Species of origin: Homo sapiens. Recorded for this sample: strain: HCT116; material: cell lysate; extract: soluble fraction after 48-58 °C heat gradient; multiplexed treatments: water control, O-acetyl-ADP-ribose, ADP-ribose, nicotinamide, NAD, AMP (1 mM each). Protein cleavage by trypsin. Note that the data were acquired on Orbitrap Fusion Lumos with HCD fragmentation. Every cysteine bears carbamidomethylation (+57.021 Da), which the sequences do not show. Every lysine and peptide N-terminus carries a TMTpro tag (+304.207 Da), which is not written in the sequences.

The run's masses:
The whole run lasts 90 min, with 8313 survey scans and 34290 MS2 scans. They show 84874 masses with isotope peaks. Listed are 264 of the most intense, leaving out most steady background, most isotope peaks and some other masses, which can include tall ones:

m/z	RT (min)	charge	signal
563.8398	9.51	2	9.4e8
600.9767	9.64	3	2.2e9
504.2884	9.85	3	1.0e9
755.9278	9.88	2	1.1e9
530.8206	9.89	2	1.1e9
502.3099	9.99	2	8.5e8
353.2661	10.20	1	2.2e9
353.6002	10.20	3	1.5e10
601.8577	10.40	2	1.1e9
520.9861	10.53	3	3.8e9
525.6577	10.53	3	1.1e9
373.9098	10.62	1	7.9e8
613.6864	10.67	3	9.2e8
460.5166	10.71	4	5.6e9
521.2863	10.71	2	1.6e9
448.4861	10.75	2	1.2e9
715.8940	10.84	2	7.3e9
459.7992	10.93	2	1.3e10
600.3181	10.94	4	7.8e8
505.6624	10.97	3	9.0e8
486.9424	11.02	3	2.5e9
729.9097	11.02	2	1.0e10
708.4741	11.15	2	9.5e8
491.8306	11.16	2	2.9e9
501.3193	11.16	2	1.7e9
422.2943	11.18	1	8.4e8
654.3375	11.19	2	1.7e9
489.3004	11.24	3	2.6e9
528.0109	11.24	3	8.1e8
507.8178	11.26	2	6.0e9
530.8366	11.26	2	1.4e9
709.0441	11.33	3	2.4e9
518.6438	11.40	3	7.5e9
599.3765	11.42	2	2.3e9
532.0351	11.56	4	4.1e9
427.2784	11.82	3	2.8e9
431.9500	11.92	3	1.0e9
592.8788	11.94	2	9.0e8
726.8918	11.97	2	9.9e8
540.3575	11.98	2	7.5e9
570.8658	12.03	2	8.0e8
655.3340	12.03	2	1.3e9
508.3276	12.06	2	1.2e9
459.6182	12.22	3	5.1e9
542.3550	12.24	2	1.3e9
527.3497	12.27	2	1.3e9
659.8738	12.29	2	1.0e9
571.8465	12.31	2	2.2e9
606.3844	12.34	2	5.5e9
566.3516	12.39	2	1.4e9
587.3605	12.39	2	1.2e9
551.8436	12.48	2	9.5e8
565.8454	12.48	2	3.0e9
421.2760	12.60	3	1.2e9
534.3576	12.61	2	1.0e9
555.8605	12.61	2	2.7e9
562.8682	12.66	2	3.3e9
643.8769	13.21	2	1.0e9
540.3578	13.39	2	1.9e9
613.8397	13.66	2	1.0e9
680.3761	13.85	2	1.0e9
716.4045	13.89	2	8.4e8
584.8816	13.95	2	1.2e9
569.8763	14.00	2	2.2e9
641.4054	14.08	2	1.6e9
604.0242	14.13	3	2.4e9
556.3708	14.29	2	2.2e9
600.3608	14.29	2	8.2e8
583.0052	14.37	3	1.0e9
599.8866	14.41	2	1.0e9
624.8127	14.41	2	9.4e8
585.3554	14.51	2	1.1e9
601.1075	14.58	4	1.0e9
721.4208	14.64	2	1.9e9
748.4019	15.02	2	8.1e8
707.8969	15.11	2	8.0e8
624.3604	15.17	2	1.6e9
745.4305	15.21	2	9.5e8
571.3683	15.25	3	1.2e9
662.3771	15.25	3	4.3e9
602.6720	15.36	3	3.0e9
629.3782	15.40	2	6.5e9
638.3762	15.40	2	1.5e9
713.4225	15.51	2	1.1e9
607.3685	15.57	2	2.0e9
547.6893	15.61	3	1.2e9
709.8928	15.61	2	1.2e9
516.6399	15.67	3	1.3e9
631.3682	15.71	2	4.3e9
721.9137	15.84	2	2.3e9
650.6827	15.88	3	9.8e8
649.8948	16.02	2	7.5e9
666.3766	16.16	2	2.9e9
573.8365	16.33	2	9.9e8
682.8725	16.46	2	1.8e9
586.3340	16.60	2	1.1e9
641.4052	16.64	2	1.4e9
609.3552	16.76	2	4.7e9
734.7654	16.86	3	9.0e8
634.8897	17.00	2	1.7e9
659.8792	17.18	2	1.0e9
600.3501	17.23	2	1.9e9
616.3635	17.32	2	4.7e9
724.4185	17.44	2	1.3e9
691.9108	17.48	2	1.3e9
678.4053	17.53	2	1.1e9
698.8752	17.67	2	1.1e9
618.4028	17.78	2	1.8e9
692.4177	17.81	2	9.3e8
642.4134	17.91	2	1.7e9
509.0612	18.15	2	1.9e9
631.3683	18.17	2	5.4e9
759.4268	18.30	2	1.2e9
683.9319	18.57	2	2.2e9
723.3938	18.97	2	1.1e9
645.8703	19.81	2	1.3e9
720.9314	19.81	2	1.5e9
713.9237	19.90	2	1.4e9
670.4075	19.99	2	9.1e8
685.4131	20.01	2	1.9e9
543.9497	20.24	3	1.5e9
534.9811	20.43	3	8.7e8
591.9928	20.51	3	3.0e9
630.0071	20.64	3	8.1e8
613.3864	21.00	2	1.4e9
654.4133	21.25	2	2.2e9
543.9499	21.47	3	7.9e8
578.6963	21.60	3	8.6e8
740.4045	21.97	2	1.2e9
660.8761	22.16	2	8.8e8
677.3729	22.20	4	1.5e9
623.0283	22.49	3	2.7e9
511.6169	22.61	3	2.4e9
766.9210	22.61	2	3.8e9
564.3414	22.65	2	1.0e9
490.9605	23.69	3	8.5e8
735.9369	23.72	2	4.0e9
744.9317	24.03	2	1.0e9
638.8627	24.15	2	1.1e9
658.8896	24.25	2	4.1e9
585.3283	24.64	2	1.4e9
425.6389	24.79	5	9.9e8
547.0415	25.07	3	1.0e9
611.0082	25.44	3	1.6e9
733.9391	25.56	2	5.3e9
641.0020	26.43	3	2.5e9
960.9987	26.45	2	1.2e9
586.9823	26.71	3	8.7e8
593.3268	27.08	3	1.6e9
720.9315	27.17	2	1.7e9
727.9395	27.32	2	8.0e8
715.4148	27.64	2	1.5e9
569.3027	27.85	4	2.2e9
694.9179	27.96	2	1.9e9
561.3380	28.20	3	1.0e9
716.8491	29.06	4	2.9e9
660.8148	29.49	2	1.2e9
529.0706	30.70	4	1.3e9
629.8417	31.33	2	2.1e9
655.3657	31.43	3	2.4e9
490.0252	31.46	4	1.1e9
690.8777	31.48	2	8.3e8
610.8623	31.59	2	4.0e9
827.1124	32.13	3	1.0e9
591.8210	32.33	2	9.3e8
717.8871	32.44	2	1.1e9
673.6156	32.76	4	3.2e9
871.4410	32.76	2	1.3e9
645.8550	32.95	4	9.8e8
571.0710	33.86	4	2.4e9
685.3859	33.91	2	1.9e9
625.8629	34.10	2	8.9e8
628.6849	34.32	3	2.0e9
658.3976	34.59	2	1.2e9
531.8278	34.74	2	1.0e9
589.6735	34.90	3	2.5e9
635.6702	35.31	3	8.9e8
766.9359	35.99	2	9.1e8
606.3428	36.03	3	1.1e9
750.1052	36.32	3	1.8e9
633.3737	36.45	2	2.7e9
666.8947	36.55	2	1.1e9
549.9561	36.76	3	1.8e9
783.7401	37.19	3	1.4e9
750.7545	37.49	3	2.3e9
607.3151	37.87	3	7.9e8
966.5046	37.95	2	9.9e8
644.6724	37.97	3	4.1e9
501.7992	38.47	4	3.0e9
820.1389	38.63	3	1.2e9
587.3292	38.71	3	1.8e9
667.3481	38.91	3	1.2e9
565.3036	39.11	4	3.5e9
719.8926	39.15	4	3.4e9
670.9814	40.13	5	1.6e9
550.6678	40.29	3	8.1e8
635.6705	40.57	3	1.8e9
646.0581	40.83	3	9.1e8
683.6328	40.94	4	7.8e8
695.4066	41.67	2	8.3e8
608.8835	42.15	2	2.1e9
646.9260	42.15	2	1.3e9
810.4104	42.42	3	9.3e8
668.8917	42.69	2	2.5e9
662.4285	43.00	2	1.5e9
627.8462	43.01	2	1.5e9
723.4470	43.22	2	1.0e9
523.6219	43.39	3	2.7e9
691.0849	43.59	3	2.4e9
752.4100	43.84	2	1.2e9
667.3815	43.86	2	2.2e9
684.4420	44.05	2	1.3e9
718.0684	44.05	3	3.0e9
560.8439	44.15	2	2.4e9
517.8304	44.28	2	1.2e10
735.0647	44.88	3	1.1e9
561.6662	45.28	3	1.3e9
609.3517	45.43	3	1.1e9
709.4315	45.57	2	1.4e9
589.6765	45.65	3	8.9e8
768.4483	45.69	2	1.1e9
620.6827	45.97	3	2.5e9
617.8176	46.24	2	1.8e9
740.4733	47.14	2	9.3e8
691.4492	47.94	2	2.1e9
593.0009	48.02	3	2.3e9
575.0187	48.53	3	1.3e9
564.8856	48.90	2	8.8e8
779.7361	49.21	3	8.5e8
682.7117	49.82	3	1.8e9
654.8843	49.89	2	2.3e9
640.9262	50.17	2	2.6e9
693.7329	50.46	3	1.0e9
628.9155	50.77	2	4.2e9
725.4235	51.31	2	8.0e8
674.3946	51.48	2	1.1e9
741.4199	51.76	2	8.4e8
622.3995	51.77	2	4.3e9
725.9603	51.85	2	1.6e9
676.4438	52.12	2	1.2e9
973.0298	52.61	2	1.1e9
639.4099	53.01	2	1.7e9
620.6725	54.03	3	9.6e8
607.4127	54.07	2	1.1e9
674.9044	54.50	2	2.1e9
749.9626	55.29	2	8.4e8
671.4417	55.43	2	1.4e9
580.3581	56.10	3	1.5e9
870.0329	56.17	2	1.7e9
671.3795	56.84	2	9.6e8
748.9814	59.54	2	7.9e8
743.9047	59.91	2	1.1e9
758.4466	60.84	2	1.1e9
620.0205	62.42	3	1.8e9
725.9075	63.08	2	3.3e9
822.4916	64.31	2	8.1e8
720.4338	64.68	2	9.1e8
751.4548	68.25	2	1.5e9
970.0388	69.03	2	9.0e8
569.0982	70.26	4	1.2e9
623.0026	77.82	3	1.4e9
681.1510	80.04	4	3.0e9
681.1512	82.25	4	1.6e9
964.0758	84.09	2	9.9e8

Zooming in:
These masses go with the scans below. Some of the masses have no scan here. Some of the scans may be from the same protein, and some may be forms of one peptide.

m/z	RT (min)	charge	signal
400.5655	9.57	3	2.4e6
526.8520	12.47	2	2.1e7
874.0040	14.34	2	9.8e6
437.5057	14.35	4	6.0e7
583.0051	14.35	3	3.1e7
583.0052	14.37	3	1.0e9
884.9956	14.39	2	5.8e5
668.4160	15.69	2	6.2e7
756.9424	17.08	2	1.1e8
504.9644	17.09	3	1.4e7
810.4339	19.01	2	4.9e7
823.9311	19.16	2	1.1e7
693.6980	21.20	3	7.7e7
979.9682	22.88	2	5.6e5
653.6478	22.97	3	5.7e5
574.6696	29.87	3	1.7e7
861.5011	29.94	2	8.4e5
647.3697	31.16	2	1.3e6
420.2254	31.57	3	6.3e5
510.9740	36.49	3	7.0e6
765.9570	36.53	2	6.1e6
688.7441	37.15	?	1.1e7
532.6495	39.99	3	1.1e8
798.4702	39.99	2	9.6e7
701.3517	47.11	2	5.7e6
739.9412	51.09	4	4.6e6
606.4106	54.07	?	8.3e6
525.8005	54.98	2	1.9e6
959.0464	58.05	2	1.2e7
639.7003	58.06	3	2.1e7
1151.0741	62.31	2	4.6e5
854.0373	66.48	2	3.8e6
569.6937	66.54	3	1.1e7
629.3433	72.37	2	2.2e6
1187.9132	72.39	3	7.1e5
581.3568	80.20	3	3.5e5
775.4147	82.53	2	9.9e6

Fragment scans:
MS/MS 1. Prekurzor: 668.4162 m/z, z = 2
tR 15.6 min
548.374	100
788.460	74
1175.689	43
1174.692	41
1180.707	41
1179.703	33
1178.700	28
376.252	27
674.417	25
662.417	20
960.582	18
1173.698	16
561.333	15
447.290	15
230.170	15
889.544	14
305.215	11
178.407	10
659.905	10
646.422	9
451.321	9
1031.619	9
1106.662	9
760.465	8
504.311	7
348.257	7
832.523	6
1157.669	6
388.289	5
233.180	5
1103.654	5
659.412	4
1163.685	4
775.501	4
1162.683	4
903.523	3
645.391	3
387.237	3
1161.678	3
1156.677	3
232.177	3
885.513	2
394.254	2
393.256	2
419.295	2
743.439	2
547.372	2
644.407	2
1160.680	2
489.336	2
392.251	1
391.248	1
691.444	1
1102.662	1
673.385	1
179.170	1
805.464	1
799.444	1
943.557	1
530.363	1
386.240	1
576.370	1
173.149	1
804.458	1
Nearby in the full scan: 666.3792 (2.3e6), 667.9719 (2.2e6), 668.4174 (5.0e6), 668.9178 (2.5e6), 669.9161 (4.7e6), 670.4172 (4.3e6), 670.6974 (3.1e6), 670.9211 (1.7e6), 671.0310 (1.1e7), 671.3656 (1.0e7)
Putative IDs:
1) AAGGLNPK - 99%
Source protein: Purine nucleoside phosphorylase (PNP, P00491)
Identified fragments: 305.215 (cleaved tag), 348.257 (a1+), 376.252 (b1+), 419.295 (a2+), 447.290 (b2+), 451.321 (y1+), 504.311 (b3+), 530.363 (y2-H2O+), 548.374 (y2+), 561.333 (b4+), 644.407 (y3-H2O+), 645.391 (y3-NH3+), 646.422 (a5+), 659.412 (precursor-H2O++), 659.905 (precursor-NH3++), 662.417 (y3+), 674.417 (b5+), 760.465 (a6+), 775.501 (y4+), 788.460 (b6+), 832.523 (y5+), 885.513 (b7+), 889.544 (y6+), 943.557 (y7-NH3+), 960.582 (y7+)

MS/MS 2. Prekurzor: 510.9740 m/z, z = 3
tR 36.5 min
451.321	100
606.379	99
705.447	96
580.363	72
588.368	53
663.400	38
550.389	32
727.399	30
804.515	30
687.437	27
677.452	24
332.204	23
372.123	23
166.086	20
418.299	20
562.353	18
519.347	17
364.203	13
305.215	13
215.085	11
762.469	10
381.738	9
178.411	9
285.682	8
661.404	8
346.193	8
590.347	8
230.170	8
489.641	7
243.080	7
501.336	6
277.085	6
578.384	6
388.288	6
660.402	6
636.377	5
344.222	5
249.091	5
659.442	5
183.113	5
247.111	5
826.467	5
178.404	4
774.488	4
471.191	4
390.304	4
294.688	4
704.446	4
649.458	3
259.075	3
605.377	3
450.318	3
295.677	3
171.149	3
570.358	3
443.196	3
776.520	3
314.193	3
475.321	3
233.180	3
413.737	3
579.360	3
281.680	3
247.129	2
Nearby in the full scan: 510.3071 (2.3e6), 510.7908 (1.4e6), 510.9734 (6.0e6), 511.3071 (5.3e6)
Putative IDs:
1) LTSVVM[+15.9949]EK - 99%
Source protein: Cell division cycle protein 16 homolog (CDC16, Q13042)
Identified fragments: 247.111 (internal VM[+15.9949]), 249.091 (internal M[+15.9949]E-CO), 259.075 (internal M[+15.9949]E-H2O), 277.085 (internal M[+15.9949]E), 281.680 (y2-H2O++), 305.215 (cleaved tag), 332.204 (y3-CH4SO++), 364.203 (y3++), 381.738 (y4-CH4SO++), 390.304 (a1+), 413.737 (y4++), 418.299 (b1+), 451.321 (y1+), 489.641 (precursor-CH4SO+++), 501.336 (b2-H2O+), 519.347 (b2+), 562.353 (y2-H2O+), 578.384 (a3+), 580.363 (y2+), 588.368 (b3-H2O+), 606.379 (b3+), 663.400 (y3-CH4SO+), 677.452 (a4+), 687.437 (b4-H2O+), 705.447 (b4+), 727.399 (y3+), 762.469 (y4-CH4SO+), 776.520 (a5+), 804.515 (b5+), 826.467 (y4+)

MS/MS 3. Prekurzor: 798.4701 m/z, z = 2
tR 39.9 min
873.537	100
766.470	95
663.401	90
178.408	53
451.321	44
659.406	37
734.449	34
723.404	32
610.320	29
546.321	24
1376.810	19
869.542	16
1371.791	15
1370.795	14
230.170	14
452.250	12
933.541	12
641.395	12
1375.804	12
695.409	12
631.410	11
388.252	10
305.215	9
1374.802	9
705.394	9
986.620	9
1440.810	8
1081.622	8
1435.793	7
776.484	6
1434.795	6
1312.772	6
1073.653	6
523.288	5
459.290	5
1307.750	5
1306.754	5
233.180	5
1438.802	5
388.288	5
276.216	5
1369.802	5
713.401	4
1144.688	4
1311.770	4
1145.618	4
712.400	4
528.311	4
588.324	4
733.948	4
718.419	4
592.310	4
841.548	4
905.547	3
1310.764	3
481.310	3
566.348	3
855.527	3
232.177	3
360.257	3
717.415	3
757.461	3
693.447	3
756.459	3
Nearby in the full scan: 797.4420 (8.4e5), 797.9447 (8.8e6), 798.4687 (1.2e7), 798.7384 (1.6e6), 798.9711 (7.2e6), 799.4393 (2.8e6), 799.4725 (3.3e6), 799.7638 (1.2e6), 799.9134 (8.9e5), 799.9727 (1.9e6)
Putative IDs:
1) M[+15.9949]ASIPLPDK - 99%
Source protein: Purine nucleoside phosphorylase (PNP, P00491)
Identified fragments: 305.215 (cleaved tag), 451.321 (y1+), 452.250 (b1+), 459.290 (b2-CH4SO+), 523.288 (b2+), 546.321 (b3-CH4SO+), 566.348 (y2+), 592.310 (b3-H2O+), 610.320 (b3+), 659.406 (b4-CH4SO+), 663.401 (y3+), 695.409 (a4+), 705.394 (b4-H2O+), 723.404 (b4+), 756.459 (b5-CH4SO+), 766.470 (precursor-CH4SO++), 776.484 (y4+), 855.527 (y5-H2O+), 869.542 (b6-CH4SO+), 873.537 (y5+), 905.547 (a6+), 933.541 (b6+), 986.620 (y6+), 1073.653 (y7+), 1081.622 (b8-CH4SO+), 1144.688 (y8+), 1145.618 (b8+)

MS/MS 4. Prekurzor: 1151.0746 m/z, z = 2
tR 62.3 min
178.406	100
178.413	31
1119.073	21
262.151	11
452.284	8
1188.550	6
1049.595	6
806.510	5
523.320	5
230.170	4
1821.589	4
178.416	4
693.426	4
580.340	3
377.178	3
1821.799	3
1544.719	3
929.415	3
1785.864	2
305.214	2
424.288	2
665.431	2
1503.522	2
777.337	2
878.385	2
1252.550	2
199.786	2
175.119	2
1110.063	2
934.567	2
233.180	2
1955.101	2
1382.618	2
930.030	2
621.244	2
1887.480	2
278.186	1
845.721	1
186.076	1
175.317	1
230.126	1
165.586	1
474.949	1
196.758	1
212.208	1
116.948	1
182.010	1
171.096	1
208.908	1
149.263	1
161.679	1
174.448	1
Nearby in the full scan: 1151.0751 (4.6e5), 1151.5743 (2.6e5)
Putative IDs:
1) FAGLLQDM[+15.9949]QVTGVEDDSR - 99%
Source protein: Protein CLEC16A (CLEC16A, Q2KHT3)
Identified fragments: 175.119 (y1+), 262.151 (y2+), 305.214 (cleaved tag), 377.178 (y3+), 424.288 (a1+), 452.284 (b1+), 523.320 (b2+), 580.340 (b3+), 621.244 (y5+), 665.431 (a4+), 693.426 (b4+), 777.337 (y7+), 806.510 (b5+), 878.385 (y8+), 934.567 (b6+), 1049.595 (b7+), 1119.073 (precursor-CH4SO++), 1188.550 (y11-CH4SO+), 1252.550 (y11+), 1544.719 (y14-CH4SO+), 1785.864 (y17-CH4SO+)

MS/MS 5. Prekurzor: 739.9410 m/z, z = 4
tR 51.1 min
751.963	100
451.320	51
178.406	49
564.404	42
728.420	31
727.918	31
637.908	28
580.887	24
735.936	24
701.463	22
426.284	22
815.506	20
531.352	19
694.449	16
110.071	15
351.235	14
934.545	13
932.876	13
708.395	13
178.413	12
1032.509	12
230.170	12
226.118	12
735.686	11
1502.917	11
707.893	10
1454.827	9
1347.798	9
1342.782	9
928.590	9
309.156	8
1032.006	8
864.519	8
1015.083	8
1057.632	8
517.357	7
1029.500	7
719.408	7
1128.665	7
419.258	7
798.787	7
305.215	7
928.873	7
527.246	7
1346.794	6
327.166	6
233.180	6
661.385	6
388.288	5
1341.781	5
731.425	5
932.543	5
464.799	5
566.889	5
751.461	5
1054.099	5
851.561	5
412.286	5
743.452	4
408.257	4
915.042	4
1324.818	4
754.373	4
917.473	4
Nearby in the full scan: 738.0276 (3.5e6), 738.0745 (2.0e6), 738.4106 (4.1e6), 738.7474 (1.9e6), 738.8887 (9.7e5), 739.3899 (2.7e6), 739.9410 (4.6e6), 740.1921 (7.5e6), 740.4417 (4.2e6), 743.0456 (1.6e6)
Putative IDs:
1) NKPIVNIDPQTAELNHLK - 99%
Source protein: Chromosome-associated kinesin KIF4A (KIF4A, O95239)
Identified fragments: 110.071 (immonium H), 226.118 (internal PQ), 305.215 (cleaved tag), 309.156 (internal PQT-H2O), 327.166 (internal PQT), 351.235 (y3++), 408.257 (y4++), 419.258 (b1+), 426.284 (b2++), 451.320 (y1+), 464.799 (y5++), 527.246 (internal PQTAE), 531.352 (b4++), 564.404 (y2+), 580.887 (b5++), 637.908 (b6++), 694.449 (b7++), 701.463 (y3+), 719.408 (y10-NH3++), 727.918 (y10++), 728.420 (y10++ isotope), 735.686 (precursor-NH3++++), 735.936 (precursor-NH3++++ isotope), 743.452 (b8-NH3++), 751.963 (b8++), 815.506 (y4+), 851.561 (b2+), 864.519 (b10++), 915.042 (b11++), 928.590 (y5+), 1015.083 (b13++), 1057.632 (y6+), 1128.665 (y7+), 1454.827 (y10+), 1502.917 (b8+)

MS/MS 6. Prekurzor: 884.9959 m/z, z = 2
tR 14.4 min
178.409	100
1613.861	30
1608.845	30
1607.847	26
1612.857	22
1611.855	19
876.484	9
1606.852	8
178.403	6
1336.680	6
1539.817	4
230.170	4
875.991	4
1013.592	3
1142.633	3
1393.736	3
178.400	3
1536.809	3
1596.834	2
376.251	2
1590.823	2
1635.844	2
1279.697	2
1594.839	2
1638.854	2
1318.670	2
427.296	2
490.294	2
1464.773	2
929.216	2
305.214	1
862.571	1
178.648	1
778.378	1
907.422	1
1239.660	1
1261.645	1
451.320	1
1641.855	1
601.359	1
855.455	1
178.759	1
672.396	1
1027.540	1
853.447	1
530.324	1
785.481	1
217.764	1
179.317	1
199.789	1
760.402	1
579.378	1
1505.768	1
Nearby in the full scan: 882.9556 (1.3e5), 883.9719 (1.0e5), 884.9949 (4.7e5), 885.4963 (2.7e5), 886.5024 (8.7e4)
Putative IDs:
1) ANHEEVLAAGK with a sodium ion in place of a proton (+21.982 Da); the site is not settled - 40%
2) none of these - 60%
Source protein: Purine nucleoside phosphorylase (PNP, P00491), if the peptide is right
Identified fragments: 305.214 (cleaved tag), 376.251 (b1+), 451.320 (y1+), 490.294 (b2+), 579.378 (y3+), 862.571 (y6+), 875.991 (precursor-H2O++), 876.484 (precursor-NH3++), 907.422 (b5+), 1013.592 (y7+), 1142.633 (y8+), 1261.645 (b9+), 1279.697 (y9+), 1318.670 (b10+), 1393.736 (y10+)

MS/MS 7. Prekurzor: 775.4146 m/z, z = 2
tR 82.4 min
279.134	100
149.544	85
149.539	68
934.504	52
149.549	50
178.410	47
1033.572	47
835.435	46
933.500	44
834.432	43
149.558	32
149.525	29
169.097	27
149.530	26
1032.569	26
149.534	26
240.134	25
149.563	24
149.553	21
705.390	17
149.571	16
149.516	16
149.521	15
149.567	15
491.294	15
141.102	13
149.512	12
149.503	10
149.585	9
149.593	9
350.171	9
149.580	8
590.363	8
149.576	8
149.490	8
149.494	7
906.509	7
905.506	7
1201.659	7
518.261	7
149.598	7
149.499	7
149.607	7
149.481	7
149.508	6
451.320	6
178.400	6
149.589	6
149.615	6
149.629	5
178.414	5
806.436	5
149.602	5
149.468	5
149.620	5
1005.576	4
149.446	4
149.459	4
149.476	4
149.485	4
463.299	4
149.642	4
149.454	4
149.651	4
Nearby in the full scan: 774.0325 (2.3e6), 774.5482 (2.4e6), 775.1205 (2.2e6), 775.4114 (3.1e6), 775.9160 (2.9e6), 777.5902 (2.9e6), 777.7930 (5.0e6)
Putative IDs:
1) WVDEVVPAAPY - 99%
Source protein: Ethanolamine-phosphate cytidylyltransferase (PCYT2, Q99447)
Identified fragments: 240.134 (internal PAA), 279.134 (y2+), 350.171 (y3+), 463.299 (a1+), 491.294 (b1+), 518.261 (y5+), 590.363 (b2+), 705.390 (b3+), 806.436 (a4+), 834.432 (b4+), 835.435 (b4+ isotope), 905.506 (a5+), 906.509 (a5+ isotope), 933.500 (b5+), 1032.569 (b6+)

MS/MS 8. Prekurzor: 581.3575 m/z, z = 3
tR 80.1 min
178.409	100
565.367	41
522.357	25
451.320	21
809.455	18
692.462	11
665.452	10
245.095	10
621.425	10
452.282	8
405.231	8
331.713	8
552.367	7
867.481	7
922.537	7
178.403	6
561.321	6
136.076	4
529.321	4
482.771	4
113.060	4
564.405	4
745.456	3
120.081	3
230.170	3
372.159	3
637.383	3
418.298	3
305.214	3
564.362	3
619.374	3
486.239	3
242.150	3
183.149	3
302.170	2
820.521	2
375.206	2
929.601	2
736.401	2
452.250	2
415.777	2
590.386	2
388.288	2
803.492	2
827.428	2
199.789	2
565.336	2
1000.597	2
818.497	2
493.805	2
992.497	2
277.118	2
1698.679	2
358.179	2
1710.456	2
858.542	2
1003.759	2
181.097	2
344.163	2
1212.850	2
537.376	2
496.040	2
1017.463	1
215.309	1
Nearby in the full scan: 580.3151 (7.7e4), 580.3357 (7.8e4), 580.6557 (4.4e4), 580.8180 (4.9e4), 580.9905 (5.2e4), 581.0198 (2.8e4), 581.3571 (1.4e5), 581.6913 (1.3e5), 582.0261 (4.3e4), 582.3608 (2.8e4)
Putative IDs:
1) FLPM[+15.9949]LQAVAK - 99%
Source protein: Myosin light chain 6B (MYL6B, P14649)
Identified fragments: 120.081 (immonium F), 242.150 (internal AVA), 305.214 (cleaved tag), 358.179 (internal LPM[+15.9949]), 451.320 (y1+), 452.282 (b1+), 486.239 (internal PM[+15.9949]LQ), 522.357 (y2+), 537.376 (a2+), 565.367 (b2+), 621.425 (y3+), 637.383 (y9-NH3++), 692.462 (y4+), 745.456 (b4-CH4SO+), 803.492 (y5-NH3+), 809.455 (b4+), 820.521 (y5+), 858.542 (b5-CH4SO+), 922.537 (b5+)

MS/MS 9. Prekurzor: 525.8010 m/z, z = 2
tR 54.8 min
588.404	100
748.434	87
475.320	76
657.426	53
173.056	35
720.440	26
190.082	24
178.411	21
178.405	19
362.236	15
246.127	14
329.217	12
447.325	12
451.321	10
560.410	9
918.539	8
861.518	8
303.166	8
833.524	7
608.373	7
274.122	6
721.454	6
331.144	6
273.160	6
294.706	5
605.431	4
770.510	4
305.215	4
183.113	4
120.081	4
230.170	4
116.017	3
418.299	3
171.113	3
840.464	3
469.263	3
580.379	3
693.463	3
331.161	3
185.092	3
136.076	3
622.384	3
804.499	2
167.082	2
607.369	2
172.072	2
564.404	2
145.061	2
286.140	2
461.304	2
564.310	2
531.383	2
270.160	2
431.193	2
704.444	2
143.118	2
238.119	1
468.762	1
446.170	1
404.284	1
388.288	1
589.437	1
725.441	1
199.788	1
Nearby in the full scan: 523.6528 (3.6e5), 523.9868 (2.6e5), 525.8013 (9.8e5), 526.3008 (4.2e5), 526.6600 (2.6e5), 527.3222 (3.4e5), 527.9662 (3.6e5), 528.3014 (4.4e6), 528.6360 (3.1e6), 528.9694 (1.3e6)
Putative IDs:
1) GLLCLGN - 99%
Source protein: Chromosome-associated kinesin KIF4A (KIF4A, O95239) (or a close relative)
Identified fragments: 143.118 (internal LG-CO), 171.113 (internal LG), 172.072 (y2-H2O+), 173.056 (y2-NH3+), 190.082 (y2+), 246.127 (internal LC-CO), 274.122 (internal LC), 286.140 (y3-NH3+), 303.166 (y3+), 305.215 (cleaved tag), 331.144 (internal CLG), 362.236 (b1+), 446.170 (y4-NH3+), 447.325 (a2+), 475.320 (b2+), 560.410 (a3+), 588.404 (b3+), 720.440 (a4+), 748.434 (b4+), 833.524 (a5+), 861.518 (b5+), 918.539 (b6+)

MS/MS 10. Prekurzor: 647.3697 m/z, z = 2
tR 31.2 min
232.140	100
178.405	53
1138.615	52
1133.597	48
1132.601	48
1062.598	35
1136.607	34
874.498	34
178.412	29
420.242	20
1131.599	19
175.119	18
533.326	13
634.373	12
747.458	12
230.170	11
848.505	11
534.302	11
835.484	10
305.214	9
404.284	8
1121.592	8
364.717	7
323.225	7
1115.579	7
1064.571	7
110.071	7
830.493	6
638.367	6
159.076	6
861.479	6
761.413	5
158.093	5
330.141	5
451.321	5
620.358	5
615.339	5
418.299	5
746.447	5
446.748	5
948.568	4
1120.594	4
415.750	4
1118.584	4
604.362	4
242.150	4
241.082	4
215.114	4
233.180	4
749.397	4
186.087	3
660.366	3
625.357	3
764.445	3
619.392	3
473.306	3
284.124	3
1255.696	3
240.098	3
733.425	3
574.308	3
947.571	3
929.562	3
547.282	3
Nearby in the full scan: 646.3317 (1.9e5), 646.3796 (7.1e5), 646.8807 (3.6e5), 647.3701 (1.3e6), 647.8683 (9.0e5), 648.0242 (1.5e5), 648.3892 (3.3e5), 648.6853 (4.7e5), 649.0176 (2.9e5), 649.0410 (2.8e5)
Putative IDs:
1) DITLTVDGR - 99%
Source protein: Ethanolamine-phosphate cytidylyltransferase (PCYT2, Q99447)
Identified fragments: 158.093 (y1-NH3+), 175.119 (y1+), 215.114 (y2-NH3+), 232.140 (y2+), 305.214 (cleaved tag), 330.141 (y3-NH3+), 420.242 (b1+), 533.326 (b2+), 547.282 (y5+), 634.373 (b3+), 638.367 (precursor-H2O++), 660.366 (y6+), 747.458 (b4+), 761.413 (y7+), 830.493 (b5-H2O+), 848.505 (b5+), 874.498 (y8+), 929.562 (b6-H2O+), 947.571 (b6+), 1062.598 (b7+)

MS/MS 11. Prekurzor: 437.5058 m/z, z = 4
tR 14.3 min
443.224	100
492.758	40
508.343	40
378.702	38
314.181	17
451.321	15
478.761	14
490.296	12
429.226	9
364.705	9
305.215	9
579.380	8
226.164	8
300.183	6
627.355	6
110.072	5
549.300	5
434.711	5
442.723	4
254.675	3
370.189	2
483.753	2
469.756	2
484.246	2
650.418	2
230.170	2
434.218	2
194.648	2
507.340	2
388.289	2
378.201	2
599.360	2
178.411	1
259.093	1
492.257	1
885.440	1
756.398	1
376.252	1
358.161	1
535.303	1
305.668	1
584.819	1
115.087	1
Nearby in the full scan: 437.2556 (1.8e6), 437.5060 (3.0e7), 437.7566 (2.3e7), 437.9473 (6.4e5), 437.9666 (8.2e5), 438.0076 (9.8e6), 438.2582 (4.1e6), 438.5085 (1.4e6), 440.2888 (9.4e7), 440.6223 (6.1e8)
Putative IDs:
1) ANHEEVLAAGK - 99%
Source protein: Purine nucleoside phosphorylase (PNP, P00491)
Identified fragments: 110.072 (immonium H), 226.164 (y1++), 254.675 (y2++), 259.093 (internal EE), 305.215 (cleaved tag), 305.668 (b3-NH3++), 314.181 (b3++), 358.161 (internal EEV), 370.189 (b4-NH3++), 376.252 (b1+), 378.702 (b4++), 434.218 (b5-H2O++), 434.711 (b5-NH3++), 443.224 (b5++), 451.321 (y1+), 483.753 (b6-H2O++), 484.246 (b6-NH3++), 490.296 (b2+), 492.758 (b6++), 508.343 (y2+), 549.300 (b7++), 579.380 (y3+), 584.819 (b8++), 599.360 (a3+), 627.355 (b3+), 650.418 (y4+), 756.398 (b4+), 885.440 (b5+)

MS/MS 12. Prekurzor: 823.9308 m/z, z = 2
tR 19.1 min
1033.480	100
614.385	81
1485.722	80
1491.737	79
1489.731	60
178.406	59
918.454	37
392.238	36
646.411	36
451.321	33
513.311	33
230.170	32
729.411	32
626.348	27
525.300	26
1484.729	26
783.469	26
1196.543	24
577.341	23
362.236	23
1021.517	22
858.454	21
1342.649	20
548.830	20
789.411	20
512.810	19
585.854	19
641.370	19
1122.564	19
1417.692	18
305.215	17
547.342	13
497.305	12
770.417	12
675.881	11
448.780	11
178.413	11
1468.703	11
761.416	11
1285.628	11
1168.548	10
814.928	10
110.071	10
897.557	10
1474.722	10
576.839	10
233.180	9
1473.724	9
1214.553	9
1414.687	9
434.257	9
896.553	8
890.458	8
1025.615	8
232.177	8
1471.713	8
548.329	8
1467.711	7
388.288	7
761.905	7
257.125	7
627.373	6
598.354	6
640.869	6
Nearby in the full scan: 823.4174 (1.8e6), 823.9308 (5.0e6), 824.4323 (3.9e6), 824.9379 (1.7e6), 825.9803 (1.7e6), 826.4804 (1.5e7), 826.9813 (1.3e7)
Putative IDs:
1) GYTYEDYK - 99%
Source protein: Purine nucleoside phosphorylase (PNP, P00491)
Identified fragments: 305.215 (cleaved tag), 362.236 (b1+), 451.321 (y1+), 497.305 (a2+), 525.300 (b2+), 598.354 (a3+), 614.385 (y2+), 626.348 (b3+), 729.411 (y3+), 761.416 (a4+), 789.411 (b4+), 814.928 (precursor-H2O++), 858.454 (y4+), 890.458 (a5+), 918.454 (b5+), 1021.517 (y5+), 1033.480 (b6+), 1122.564 (y6+), 1168.548 (a7+), 1196.543 (b7+), 1285.628 (y7+)

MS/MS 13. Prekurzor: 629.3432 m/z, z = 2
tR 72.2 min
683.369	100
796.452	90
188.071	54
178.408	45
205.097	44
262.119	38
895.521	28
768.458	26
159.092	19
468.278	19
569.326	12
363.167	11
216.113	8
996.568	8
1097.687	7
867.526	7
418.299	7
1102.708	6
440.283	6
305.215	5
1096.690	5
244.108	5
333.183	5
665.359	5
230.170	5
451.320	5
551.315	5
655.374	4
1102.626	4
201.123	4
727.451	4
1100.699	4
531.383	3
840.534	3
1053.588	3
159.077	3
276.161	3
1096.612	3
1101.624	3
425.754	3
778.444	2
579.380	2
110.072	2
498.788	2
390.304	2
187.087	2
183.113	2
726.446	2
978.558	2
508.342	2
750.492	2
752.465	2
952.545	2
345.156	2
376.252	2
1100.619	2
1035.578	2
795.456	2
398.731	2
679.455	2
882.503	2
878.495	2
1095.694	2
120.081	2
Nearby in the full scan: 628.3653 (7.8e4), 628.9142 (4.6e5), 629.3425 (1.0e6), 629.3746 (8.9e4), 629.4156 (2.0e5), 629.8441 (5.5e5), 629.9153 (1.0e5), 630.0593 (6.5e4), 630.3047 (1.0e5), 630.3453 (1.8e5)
Putative IDs:
1) YTNLVTGW - 99%
Source protein: Oxysterol-binding protein-related protein 11 (OSBPL11, Q9BXB4)
Identified fragments: 159.077 (internal TG), 159.092 (immonium W), 183.113 (internal VT-H2O), 187.087 (y1-H2O+), 201.123 (internal VT), 205.097 (y1+), 244.108 (y2-H2O+), 262.119 (y2+), 305.215 (cleaved tag), 345.156 (y3-H2O+), 363.167 (y3+), 440.283 (a1+), 468.278 (b1+), 551.315 (b2-H2O+), 569.326 (b2+), 655.374 (a3+), 665.359 (b3-H2O+), 683.369 (b3+), 768.458 (a4+), 778.444 (b4-H2O+), 796.452 (b4+), 867.526 (a5+), 878.495 (b5-NH3+), 895.521 (b5+), 978.558 (b6-H2O+), 996.568 (b6+), 1035.578 (b7-H2O+), 1053.588 (b7+)

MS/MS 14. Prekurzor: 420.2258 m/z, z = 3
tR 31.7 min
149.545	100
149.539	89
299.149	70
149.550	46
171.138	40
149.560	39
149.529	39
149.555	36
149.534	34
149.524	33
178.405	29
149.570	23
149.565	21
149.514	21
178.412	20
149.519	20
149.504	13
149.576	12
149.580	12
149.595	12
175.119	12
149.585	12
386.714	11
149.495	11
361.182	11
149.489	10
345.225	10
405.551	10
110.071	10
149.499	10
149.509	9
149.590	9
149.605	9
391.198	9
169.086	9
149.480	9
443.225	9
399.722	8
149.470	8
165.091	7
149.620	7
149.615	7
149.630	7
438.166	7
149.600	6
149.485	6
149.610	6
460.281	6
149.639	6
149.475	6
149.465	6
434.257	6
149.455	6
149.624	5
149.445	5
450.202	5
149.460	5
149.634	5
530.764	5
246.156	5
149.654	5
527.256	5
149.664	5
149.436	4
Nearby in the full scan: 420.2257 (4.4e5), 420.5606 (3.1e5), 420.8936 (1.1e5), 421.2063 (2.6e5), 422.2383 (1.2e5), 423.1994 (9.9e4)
Putative IDs: none found

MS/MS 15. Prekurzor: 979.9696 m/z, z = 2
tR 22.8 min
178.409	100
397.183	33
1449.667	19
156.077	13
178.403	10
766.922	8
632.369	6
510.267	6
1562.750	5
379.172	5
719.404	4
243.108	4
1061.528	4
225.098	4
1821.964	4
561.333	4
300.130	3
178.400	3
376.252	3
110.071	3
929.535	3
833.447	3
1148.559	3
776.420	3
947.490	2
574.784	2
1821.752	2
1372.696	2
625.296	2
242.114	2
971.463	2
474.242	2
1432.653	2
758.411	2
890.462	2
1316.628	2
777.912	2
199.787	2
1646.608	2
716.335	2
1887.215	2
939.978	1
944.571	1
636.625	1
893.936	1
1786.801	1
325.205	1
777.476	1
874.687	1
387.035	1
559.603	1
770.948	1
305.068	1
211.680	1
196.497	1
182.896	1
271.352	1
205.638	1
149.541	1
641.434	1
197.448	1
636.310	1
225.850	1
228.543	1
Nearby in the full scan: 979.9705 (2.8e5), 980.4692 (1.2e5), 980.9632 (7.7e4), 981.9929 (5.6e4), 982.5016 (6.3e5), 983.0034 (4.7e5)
Putative IDs:
1) AGGAASGGGGNSWDLPGSH - 99%
Source protein: Ribose-5-phosphate isomerase (RPIA, P49247)
Identified fragments: 110.071 (immonium H), 156.077 (y1+), 225.098 (y2-H2O+), 242.114 (internal PGS), 243.108 (y2+), 300.130 (y3+), 376.252 (b1+), 379.172 (y4-H2O+), 397.183 (y4+), 510.267 (y5+), 561.333 (b4+), 625.296 (y6+), 632.369 (b5+), 719.404 (b6+), 758.411 (b7-H2O+), 776.420 (b7+), 833.447 (b8+), 890.462 (b9+), 947.490 (b10+), 971.463 (precursor-NH3++), 1061.528 (b11+), 1148.559 (b12+), 1316.628 (b13-H2O+), 1432.653 (b14-NH3+), 1449.667 (b14+), 1562.750 (b15+)

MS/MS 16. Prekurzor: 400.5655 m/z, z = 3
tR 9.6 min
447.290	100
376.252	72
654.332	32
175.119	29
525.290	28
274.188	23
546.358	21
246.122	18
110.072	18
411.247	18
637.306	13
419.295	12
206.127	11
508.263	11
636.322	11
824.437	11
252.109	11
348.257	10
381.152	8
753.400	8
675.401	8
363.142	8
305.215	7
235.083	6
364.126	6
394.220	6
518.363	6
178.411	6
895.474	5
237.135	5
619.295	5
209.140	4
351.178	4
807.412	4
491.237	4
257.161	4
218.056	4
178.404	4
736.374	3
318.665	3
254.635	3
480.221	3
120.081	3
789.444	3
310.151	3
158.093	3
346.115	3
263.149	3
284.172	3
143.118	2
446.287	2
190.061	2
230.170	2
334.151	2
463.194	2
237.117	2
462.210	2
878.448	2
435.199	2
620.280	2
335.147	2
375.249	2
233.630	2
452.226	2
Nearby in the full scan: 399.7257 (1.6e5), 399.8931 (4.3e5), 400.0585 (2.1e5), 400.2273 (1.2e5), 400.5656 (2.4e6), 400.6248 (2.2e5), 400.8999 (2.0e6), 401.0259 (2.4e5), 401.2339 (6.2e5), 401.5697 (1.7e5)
Putative IDs:
1) AAVENHVR - 99%
Source protein: Ribose-5-phosphate isomerase (RPIA, P49247)
Identified fragments: 110.072 (immonium H), 158.093 (y1-NH3+), 175.119 (y1+), 206.127 (y3++), 209.140 (internal HV-CO), 237.135 (internal HV), 252.109 (internal NH), 254.635 (y4-NH3++), 257.161 (y2-NH3+), 263.149 (y4++), 274.188 (y2+), 305.215 (cleaved tag), 318.665 (y5-H2O++), 348.257 (a1+), 351.178 (internal NHV), 363.142 (internal ENH-H2O), 376.252 (b1+), 381.152 (internal ENH), 394.220 (y3-NH3+), 411.247 (y3+), 419.295 (a2+), 447.290 (b2+), 480.221 (internal VENH), 508.263 (y4-NH3+), 518.363 (a3+), 525.290 (y4+), 546.358 (b3+), 636.322 (y5-H2O+), 637.306 (y5-NH3+), 654.332 (y5+), 675.401 (b4+), 736.374 (y6-NH3+), 753.400 (y6+), 789.444 (b5+), 807.412 (y7-NH3+), 824.437 (y7+)

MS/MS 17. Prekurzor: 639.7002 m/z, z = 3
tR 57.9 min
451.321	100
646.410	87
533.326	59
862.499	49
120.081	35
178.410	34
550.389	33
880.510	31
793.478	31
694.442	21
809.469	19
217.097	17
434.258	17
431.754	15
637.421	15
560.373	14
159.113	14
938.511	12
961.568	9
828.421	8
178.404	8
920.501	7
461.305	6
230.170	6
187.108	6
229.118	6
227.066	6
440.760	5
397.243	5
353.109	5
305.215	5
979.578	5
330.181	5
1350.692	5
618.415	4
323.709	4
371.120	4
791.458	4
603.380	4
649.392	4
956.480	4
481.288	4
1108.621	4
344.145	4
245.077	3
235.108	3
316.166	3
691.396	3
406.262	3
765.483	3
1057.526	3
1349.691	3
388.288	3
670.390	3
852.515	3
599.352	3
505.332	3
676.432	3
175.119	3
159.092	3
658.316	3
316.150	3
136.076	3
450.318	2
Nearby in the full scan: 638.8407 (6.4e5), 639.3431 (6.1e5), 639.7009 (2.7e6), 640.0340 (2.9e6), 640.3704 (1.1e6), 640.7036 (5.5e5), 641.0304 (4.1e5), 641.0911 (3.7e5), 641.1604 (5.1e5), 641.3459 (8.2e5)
Putative IDs:
1) EVIFSVEDGSVK - 99%
Source protein: Echinoderm microtubule-associated protein-like 2 (EML2, O95834)
Identified fragments: 120.081 (immonium F), 159.113 (internal SV-CO), 187.108 (internal SV), 217.097 (internal FS-H2O), 227.066 (internal ED-H2O), 229.118 (internal VE), 235.108 (internal FS), 245.077 (internal ED), 305.215 (cleaved tag), 316.150 (internal SVE), 344.145 (internal VED), 406.262 (a1+), 434.258 (b1+), 451.321 (y1+), 505.332 (a2+), 533.326 (b2+), 550.389 (y2+), 618.415 (a3+), 637.421 (y3+), 646.410 (b3+), 676.432 (y4-H2O+), 694.442 (y4+), 765.483 (a4+), 791.458 (y5-H2O+), 793.478 (b4+), 809.469 (y5+), 852.515 (a5+), 862.499 (b5-H2O+), 880.510 (b5+), 920.501 (y6-H2O+), 938.511 (y6+), 961.568 (b6-H2O+), 979.578 (b6+), 1108.621 (b7+), 1349.691 (b10-H2O+), 1350.692 (b10-H2O+ isotope)

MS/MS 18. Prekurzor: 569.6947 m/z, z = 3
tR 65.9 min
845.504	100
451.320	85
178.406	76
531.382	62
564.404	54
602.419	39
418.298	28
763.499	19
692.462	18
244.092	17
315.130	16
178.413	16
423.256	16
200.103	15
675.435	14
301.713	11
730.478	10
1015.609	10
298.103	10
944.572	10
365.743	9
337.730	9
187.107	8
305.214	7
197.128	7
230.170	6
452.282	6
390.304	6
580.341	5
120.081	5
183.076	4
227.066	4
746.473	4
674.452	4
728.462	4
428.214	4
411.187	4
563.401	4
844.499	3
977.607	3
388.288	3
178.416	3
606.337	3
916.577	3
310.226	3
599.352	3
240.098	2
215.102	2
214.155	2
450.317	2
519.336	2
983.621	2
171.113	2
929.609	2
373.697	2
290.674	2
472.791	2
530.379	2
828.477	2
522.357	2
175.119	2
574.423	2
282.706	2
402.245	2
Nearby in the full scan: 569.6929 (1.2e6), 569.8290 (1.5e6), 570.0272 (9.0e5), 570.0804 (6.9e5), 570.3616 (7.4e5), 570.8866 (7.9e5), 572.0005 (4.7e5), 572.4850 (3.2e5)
Putative IDs:
1) ILAQDVAQLK - 99%
Source protein: Chromosome-associated kinesin KIF4A (KIF4A, O95239)
Identified fragments: 171.113 (internal VA), 187.107 (internal DV-CO), 200.103 (internal AQ), 215.102 (internal DV), 244.092 (internal QD), 282.706 (y2++), 305.214 (cleaved tag), 315.130 (internal AQD), 390.304 (a1+), 418.298 (b1+), 428.214 (internal LAQD), 451.320 (y1+), 531.382 (b2+), 564.404 (y2+), 574.423 (a3+), 580.341 (y8-NH3++), 602.419 (b3+), 674.452 (y3-H2O+), 675.435 (y3-NH3+), 692.462 (y3+), 730.478 (b4+), 746.473 (y4-NH3+), 763.499 (y4+), 828.477 (b5-NH3+), 845.504 (b5+), 916.577 (a6+), 944.572 (b6+), 1015.609 (b7+)

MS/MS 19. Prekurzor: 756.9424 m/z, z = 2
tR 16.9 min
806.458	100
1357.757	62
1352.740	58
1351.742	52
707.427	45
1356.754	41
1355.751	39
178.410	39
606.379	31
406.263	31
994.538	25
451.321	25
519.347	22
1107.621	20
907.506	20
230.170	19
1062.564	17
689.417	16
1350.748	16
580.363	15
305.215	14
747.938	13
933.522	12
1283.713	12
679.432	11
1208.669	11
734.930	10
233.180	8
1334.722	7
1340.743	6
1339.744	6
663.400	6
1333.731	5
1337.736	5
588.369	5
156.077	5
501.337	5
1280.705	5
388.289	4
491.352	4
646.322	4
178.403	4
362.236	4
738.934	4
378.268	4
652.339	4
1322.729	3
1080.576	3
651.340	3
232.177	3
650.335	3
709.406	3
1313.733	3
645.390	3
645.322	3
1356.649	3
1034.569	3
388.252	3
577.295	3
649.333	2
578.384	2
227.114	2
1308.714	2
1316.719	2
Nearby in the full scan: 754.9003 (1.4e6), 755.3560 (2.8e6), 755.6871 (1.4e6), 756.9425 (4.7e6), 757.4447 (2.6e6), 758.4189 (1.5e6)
Putative IDs:
1) TLSTPEEK - 99%
Source protein: Alpha-taxilin (TXLNA, P40222) (or a close relative)
Identified fragments: 305.215 (cleaved tag), 378.268 (a1+), 406.263 (b1+), 451.321 (y1+), 491.352 (a2+), 501.337 (b2-H2O+), 519.347 (b2+), 578.384 (a3+), 580.363 (y2+), 588.369 (b3-H2O+), 606.379 (b3+), 679.432 (a4+), 689.417 (b4-H2O+), 707.427 (b4+), 709.406 (y3+), 747.938 (precursor-H2O++), 806.458 (y4+), 907.506 (y5+), 933.522 (b6+), 994.538 (y6+), 1034.569 (a7+), 1062.564 (b7+), 1107.621 (y7+)

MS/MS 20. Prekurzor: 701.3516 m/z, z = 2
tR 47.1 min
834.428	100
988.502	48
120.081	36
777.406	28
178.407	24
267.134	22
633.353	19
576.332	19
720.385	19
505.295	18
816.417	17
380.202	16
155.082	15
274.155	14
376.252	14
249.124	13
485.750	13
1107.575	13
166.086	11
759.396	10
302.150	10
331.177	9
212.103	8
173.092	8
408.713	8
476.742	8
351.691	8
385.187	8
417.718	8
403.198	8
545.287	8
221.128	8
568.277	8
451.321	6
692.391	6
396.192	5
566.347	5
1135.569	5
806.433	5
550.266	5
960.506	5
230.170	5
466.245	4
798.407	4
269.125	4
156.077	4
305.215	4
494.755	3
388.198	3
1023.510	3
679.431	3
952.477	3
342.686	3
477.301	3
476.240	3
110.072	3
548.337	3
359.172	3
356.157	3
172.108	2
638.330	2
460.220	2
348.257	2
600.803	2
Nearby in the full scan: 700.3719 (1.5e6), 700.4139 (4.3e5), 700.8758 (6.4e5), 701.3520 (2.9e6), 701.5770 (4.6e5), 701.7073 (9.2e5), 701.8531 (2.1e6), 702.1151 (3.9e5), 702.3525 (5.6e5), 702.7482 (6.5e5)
Putative IDs:
1) AEAGSGGPGFTF - 99%
Source protein: DnaJ homolog subfamily B member 2 (DNAJB2, P25686)
Identified fragments: 120.081 (immonium F), 155.082 (internal GP), 166.086 (y1+), 212.103 (internal GGP), 249.124 (y2-H2O+), 267.134 (y2+), 269.125 (internal GGPG), 302.150 (internal PGF), 305.215 (cleaved tag), 348.257 (a1+), 359.172 (internal GPGF), 376.252 (b1+), 396.192 (y3-H2O+), 403.198 (internal PGFT), 477.301 (a2+), 505.295 (b2+), 548.337 (a3+), 550.266 (y5-H2O+), 568.277 (y5+), 576.332 (b3+), 633.353 (b4+), 692.391 (a5+), 720.385 (b5+), 759.396 (b6-H2O+), 777.406 (b6+), 806.433 (a7+), 816.417 (b7-H2O+), 834.428 (b7+), 960.506 (a9+), 988.502 (b9+), 1107.575 (a10+), 1135.569 (b10+)

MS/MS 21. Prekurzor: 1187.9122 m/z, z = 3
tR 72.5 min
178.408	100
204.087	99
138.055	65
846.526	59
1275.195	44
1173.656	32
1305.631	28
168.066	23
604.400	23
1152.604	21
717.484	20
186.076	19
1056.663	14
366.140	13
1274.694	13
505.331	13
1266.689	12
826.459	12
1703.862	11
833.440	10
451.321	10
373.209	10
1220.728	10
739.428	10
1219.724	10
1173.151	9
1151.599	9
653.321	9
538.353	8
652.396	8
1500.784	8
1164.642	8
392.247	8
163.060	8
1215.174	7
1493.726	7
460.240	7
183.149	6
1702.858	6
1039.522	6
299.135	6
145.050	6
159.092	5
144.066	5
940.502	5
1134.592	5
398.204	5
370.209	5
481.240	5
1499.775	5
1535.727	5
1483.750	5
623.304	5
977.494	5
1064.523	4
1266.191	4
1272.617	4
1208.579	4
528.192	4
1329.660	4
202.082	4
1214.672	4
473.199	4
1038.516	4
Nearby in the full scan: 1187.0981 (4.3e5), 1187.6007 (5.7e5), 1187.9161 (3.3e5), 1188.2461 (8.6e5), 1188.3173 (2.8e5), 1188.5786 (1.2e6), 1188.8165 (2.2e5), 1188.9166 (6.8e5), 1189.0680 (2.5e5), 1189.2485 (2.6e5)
Putative IDs:
1) SIVLEPIYWN[+1216.4229]SSNSK - 90%
Source protein: Ephrin-B2 (EFNB2, P52799)
Identified fragments: 138.055 (HexNAc fragment), 144.066 (HexNAc fragment), 159.092 (immonium W), 168.066 (HexNAc-2H2O), 186.076 (HexNAc-H2O), 202.082 (internal NS), 204.087 (HexNAc), 366.140 (HexHexNAc), 392.247 (b1+), 451.321 (y1+), 505.331 (b2+), 528.192 (Hex2HexNAc), 538.353 (y2+), 604.400 (b3+), 652.396 (y3+), 717.484 (b4+), 739.428 (y4+), 826.459 (y5+), 846.526 (b5+), 940.502 (y6+), 1056.663 (b7+), 1173.151 (Y0++), 1219.724 (b8+), 1220.728 (b8+ isotope), 1272.617 (y8-NH3+), 1274.694 (Y1++), 1499.775 (y10+), 1500.784 (y10+ isotope)

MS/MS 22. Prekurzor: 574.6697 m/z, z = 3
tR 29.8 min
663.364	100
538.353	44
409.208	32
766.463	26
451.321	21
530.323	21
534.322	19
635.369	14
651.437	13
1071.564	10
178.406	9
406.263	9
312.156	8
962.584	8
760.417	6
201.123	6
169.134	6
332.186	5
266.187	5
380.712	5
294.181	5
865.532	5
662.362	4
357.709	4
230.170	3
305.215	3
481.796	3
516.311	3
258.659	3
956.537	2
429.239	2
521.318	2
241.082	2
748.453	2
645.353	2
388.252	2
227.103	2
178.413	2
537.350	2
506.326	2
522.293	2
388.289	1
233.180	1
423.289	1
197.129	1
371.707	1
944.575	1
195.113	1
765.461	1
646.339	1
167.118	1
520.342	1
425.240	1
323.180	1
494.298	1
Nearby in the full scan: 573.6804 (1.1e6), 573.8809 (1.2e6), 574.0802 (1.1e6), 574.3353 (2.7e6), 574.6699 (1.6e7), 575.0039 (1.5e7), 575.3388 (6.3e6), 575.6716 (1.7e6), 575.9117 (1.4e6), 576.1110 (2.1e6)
Putative IDs:
1) TQEPPVDLSK - 99%
Source protein: Myosin light chain 6B (MYL6B, P14649)
Identified fragments: 167.118 (internal PP-CO), 169.134 (internal PV-CO), 195.113 (internal PP), 197.129 (internal PV), 201.123 (internal LS), 227.103 (internal EP), 294.181 (internal PPV), 305.215 (cleaved tag), 312.156 (internal PVD), 406.263 (b1+), 409.208 (internal PPVD), 425.240 (internal PVDL), 451.321 (y1+), 481.796 (y6++), 506.326 (a2+), 516.311 (b2-H2O+), 520.342 (y2-H2O+), 522.293 (internal PPVDL), 530.323 (y7++), 534.322 (b2+), 538.353 (y2+), 635.369 (a3+), 645.353 (b3-H2O+), 646.339 (b3-NH3+), 651.437 (y3+), 663.364 (b3+), 748.453 (y4-H2O+), 760.417 (b4+), 766.463 (y4+), 865.532 (y5+), 944.575 (y6-H2O+), 956.537 (b6+), 962.584 (y6+), 1071.564 (b7+)

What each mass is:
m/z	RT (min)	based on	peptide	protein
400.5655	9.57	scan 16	AAVENHVR	RPIA
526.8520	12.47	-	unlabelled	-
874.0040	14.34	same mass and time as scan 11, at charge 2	ANHEEVLAAGK	PNP
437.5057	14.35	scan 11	ANHEEVLAAGK	PNP
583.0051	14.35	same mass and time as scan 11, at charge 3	ANHEEVLAAGK	PNP
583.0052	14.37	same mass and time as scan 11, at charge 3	ANHEEVLAAGK	PNP
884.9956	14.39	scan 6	ANHEEVLAAGK, carrying a sodium ion in place of a proton (+21.982 Da) at an undetermined site (only a guess)	PNP, if the peptide is right
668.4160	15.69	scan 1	AAGGLNPK	PNP
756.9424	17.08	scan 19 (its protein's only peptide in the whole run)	TLSTPEEK	TXLNA (or a close relative) (rests on one peptide)
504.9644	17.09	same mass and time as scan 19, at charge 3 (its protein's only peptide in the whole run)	TLSTPEEK	TXLNA (or a close relative) (rests on one peptide)
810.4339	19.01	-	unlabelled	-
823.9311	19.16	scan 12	GYTYEDYK	PNP
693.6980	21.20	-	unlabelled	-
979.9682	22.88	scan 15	AGGAASGGGGNSWDLPGSH	RPIA
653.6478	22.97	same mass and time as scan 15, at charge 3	AGGAASGGGGNSWDLPGSH	RPIA
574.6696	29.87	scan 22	TQEPPVDLSK	MYL6B
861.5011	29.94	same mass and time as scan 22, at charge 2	TQEPPVDLSK	MYL6B
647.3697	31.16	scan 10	DITLTVDGR	PCYT2
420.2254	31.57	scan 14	unlabelled	-
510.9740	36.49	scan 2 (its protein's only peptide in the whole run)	LTSVVM[+15.9949]EK	CDC16 (rests on one peptide)
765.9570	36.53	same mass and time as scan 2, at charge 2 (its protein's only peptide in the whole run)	LTSVVM[+15.9949]EK	CDC16 (rests on one peptide)
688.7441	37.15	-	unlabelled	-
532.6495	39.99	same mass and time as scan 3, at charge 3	M[+15.9949]ASIPLPDK	PNP
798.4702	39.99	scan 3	M[+15.9949]ASIPLPDK	PNP
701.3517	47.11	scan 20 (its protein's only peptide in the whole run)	AEAGSGGPGFTF	DNAJB2 (rests on one peptide)
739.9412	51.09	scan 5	NKPIVNIDPQTAELNHLK	KIF4A
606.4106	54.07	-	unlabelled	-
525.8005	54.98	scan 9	GLLCLGN	KIF4A (or a close relative)
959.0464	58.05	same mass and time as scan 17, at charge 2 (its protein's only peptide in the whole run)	EVIFSVEDGSVK	EML2 (rests on one peptide)
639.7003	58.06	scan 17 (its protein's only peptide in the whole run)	EVIFSVEDGSVK	EML2 (rests on one peptide)
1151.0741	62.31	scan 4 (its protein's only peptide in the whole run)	FAGLLQDM[+15.9949]QVTGVEDDSR	CLEC16A (rests on one peptide)
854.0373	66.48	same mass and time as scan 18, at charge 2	ILAQDVAQLK	KIF4A
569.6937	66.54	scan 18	ILAQDVAQLK	KIF4A
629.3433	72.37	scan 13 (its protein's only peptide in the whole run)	YTNLVTGW	OSBPL11 (rests on one peptide)
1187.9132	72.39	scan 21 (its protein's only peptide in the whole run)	SIVLEPIYWN[+1216.4229]SSNSK	EFNB2 (rests on one peptide)
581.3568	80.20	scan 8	FLPM[+15.9949]LQAVAK	MYL6B
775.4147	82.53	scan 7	WVDEVVPAAPY	PCYT2

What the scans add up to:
- Scans 1, 3, 11 and 12: 4 peptides of Purine nucleoside phosphorylase (PNP, P00491). These scans cover residues 4-11, 116-123, 255-265 and 279-287 of its 289 residues. Scan 6 may belong here too.
- Scans 5, 9 and 18: 3 peptides of Chromosome-associated kinesin KIF4A (KIF4A, O95239). These scans cover residues 266-272, 338-355 and 773-782 of its 1232 residues. 1 of the peptides could also come from a close relative.
- Scans 7 and 10: 2 peptides of Ethanolamine-phosphate cytidylyltransferase (PCYT2, Q99447). These scans cover residues 85-95 and 115-123 of its 389 residues.
- Scans 8 and 22: 2 peptides of Myosin light chain 6B (MYL6B, P14649). These scans cover residues 47-56 and 127-136 of its 208 residues.
- Scans 15 and 16: 2 peptides of Ribose-5-phosphate isomerase (RPIA, P49247). These scans cover residues 22-40 and 88-95 of its 311 residues.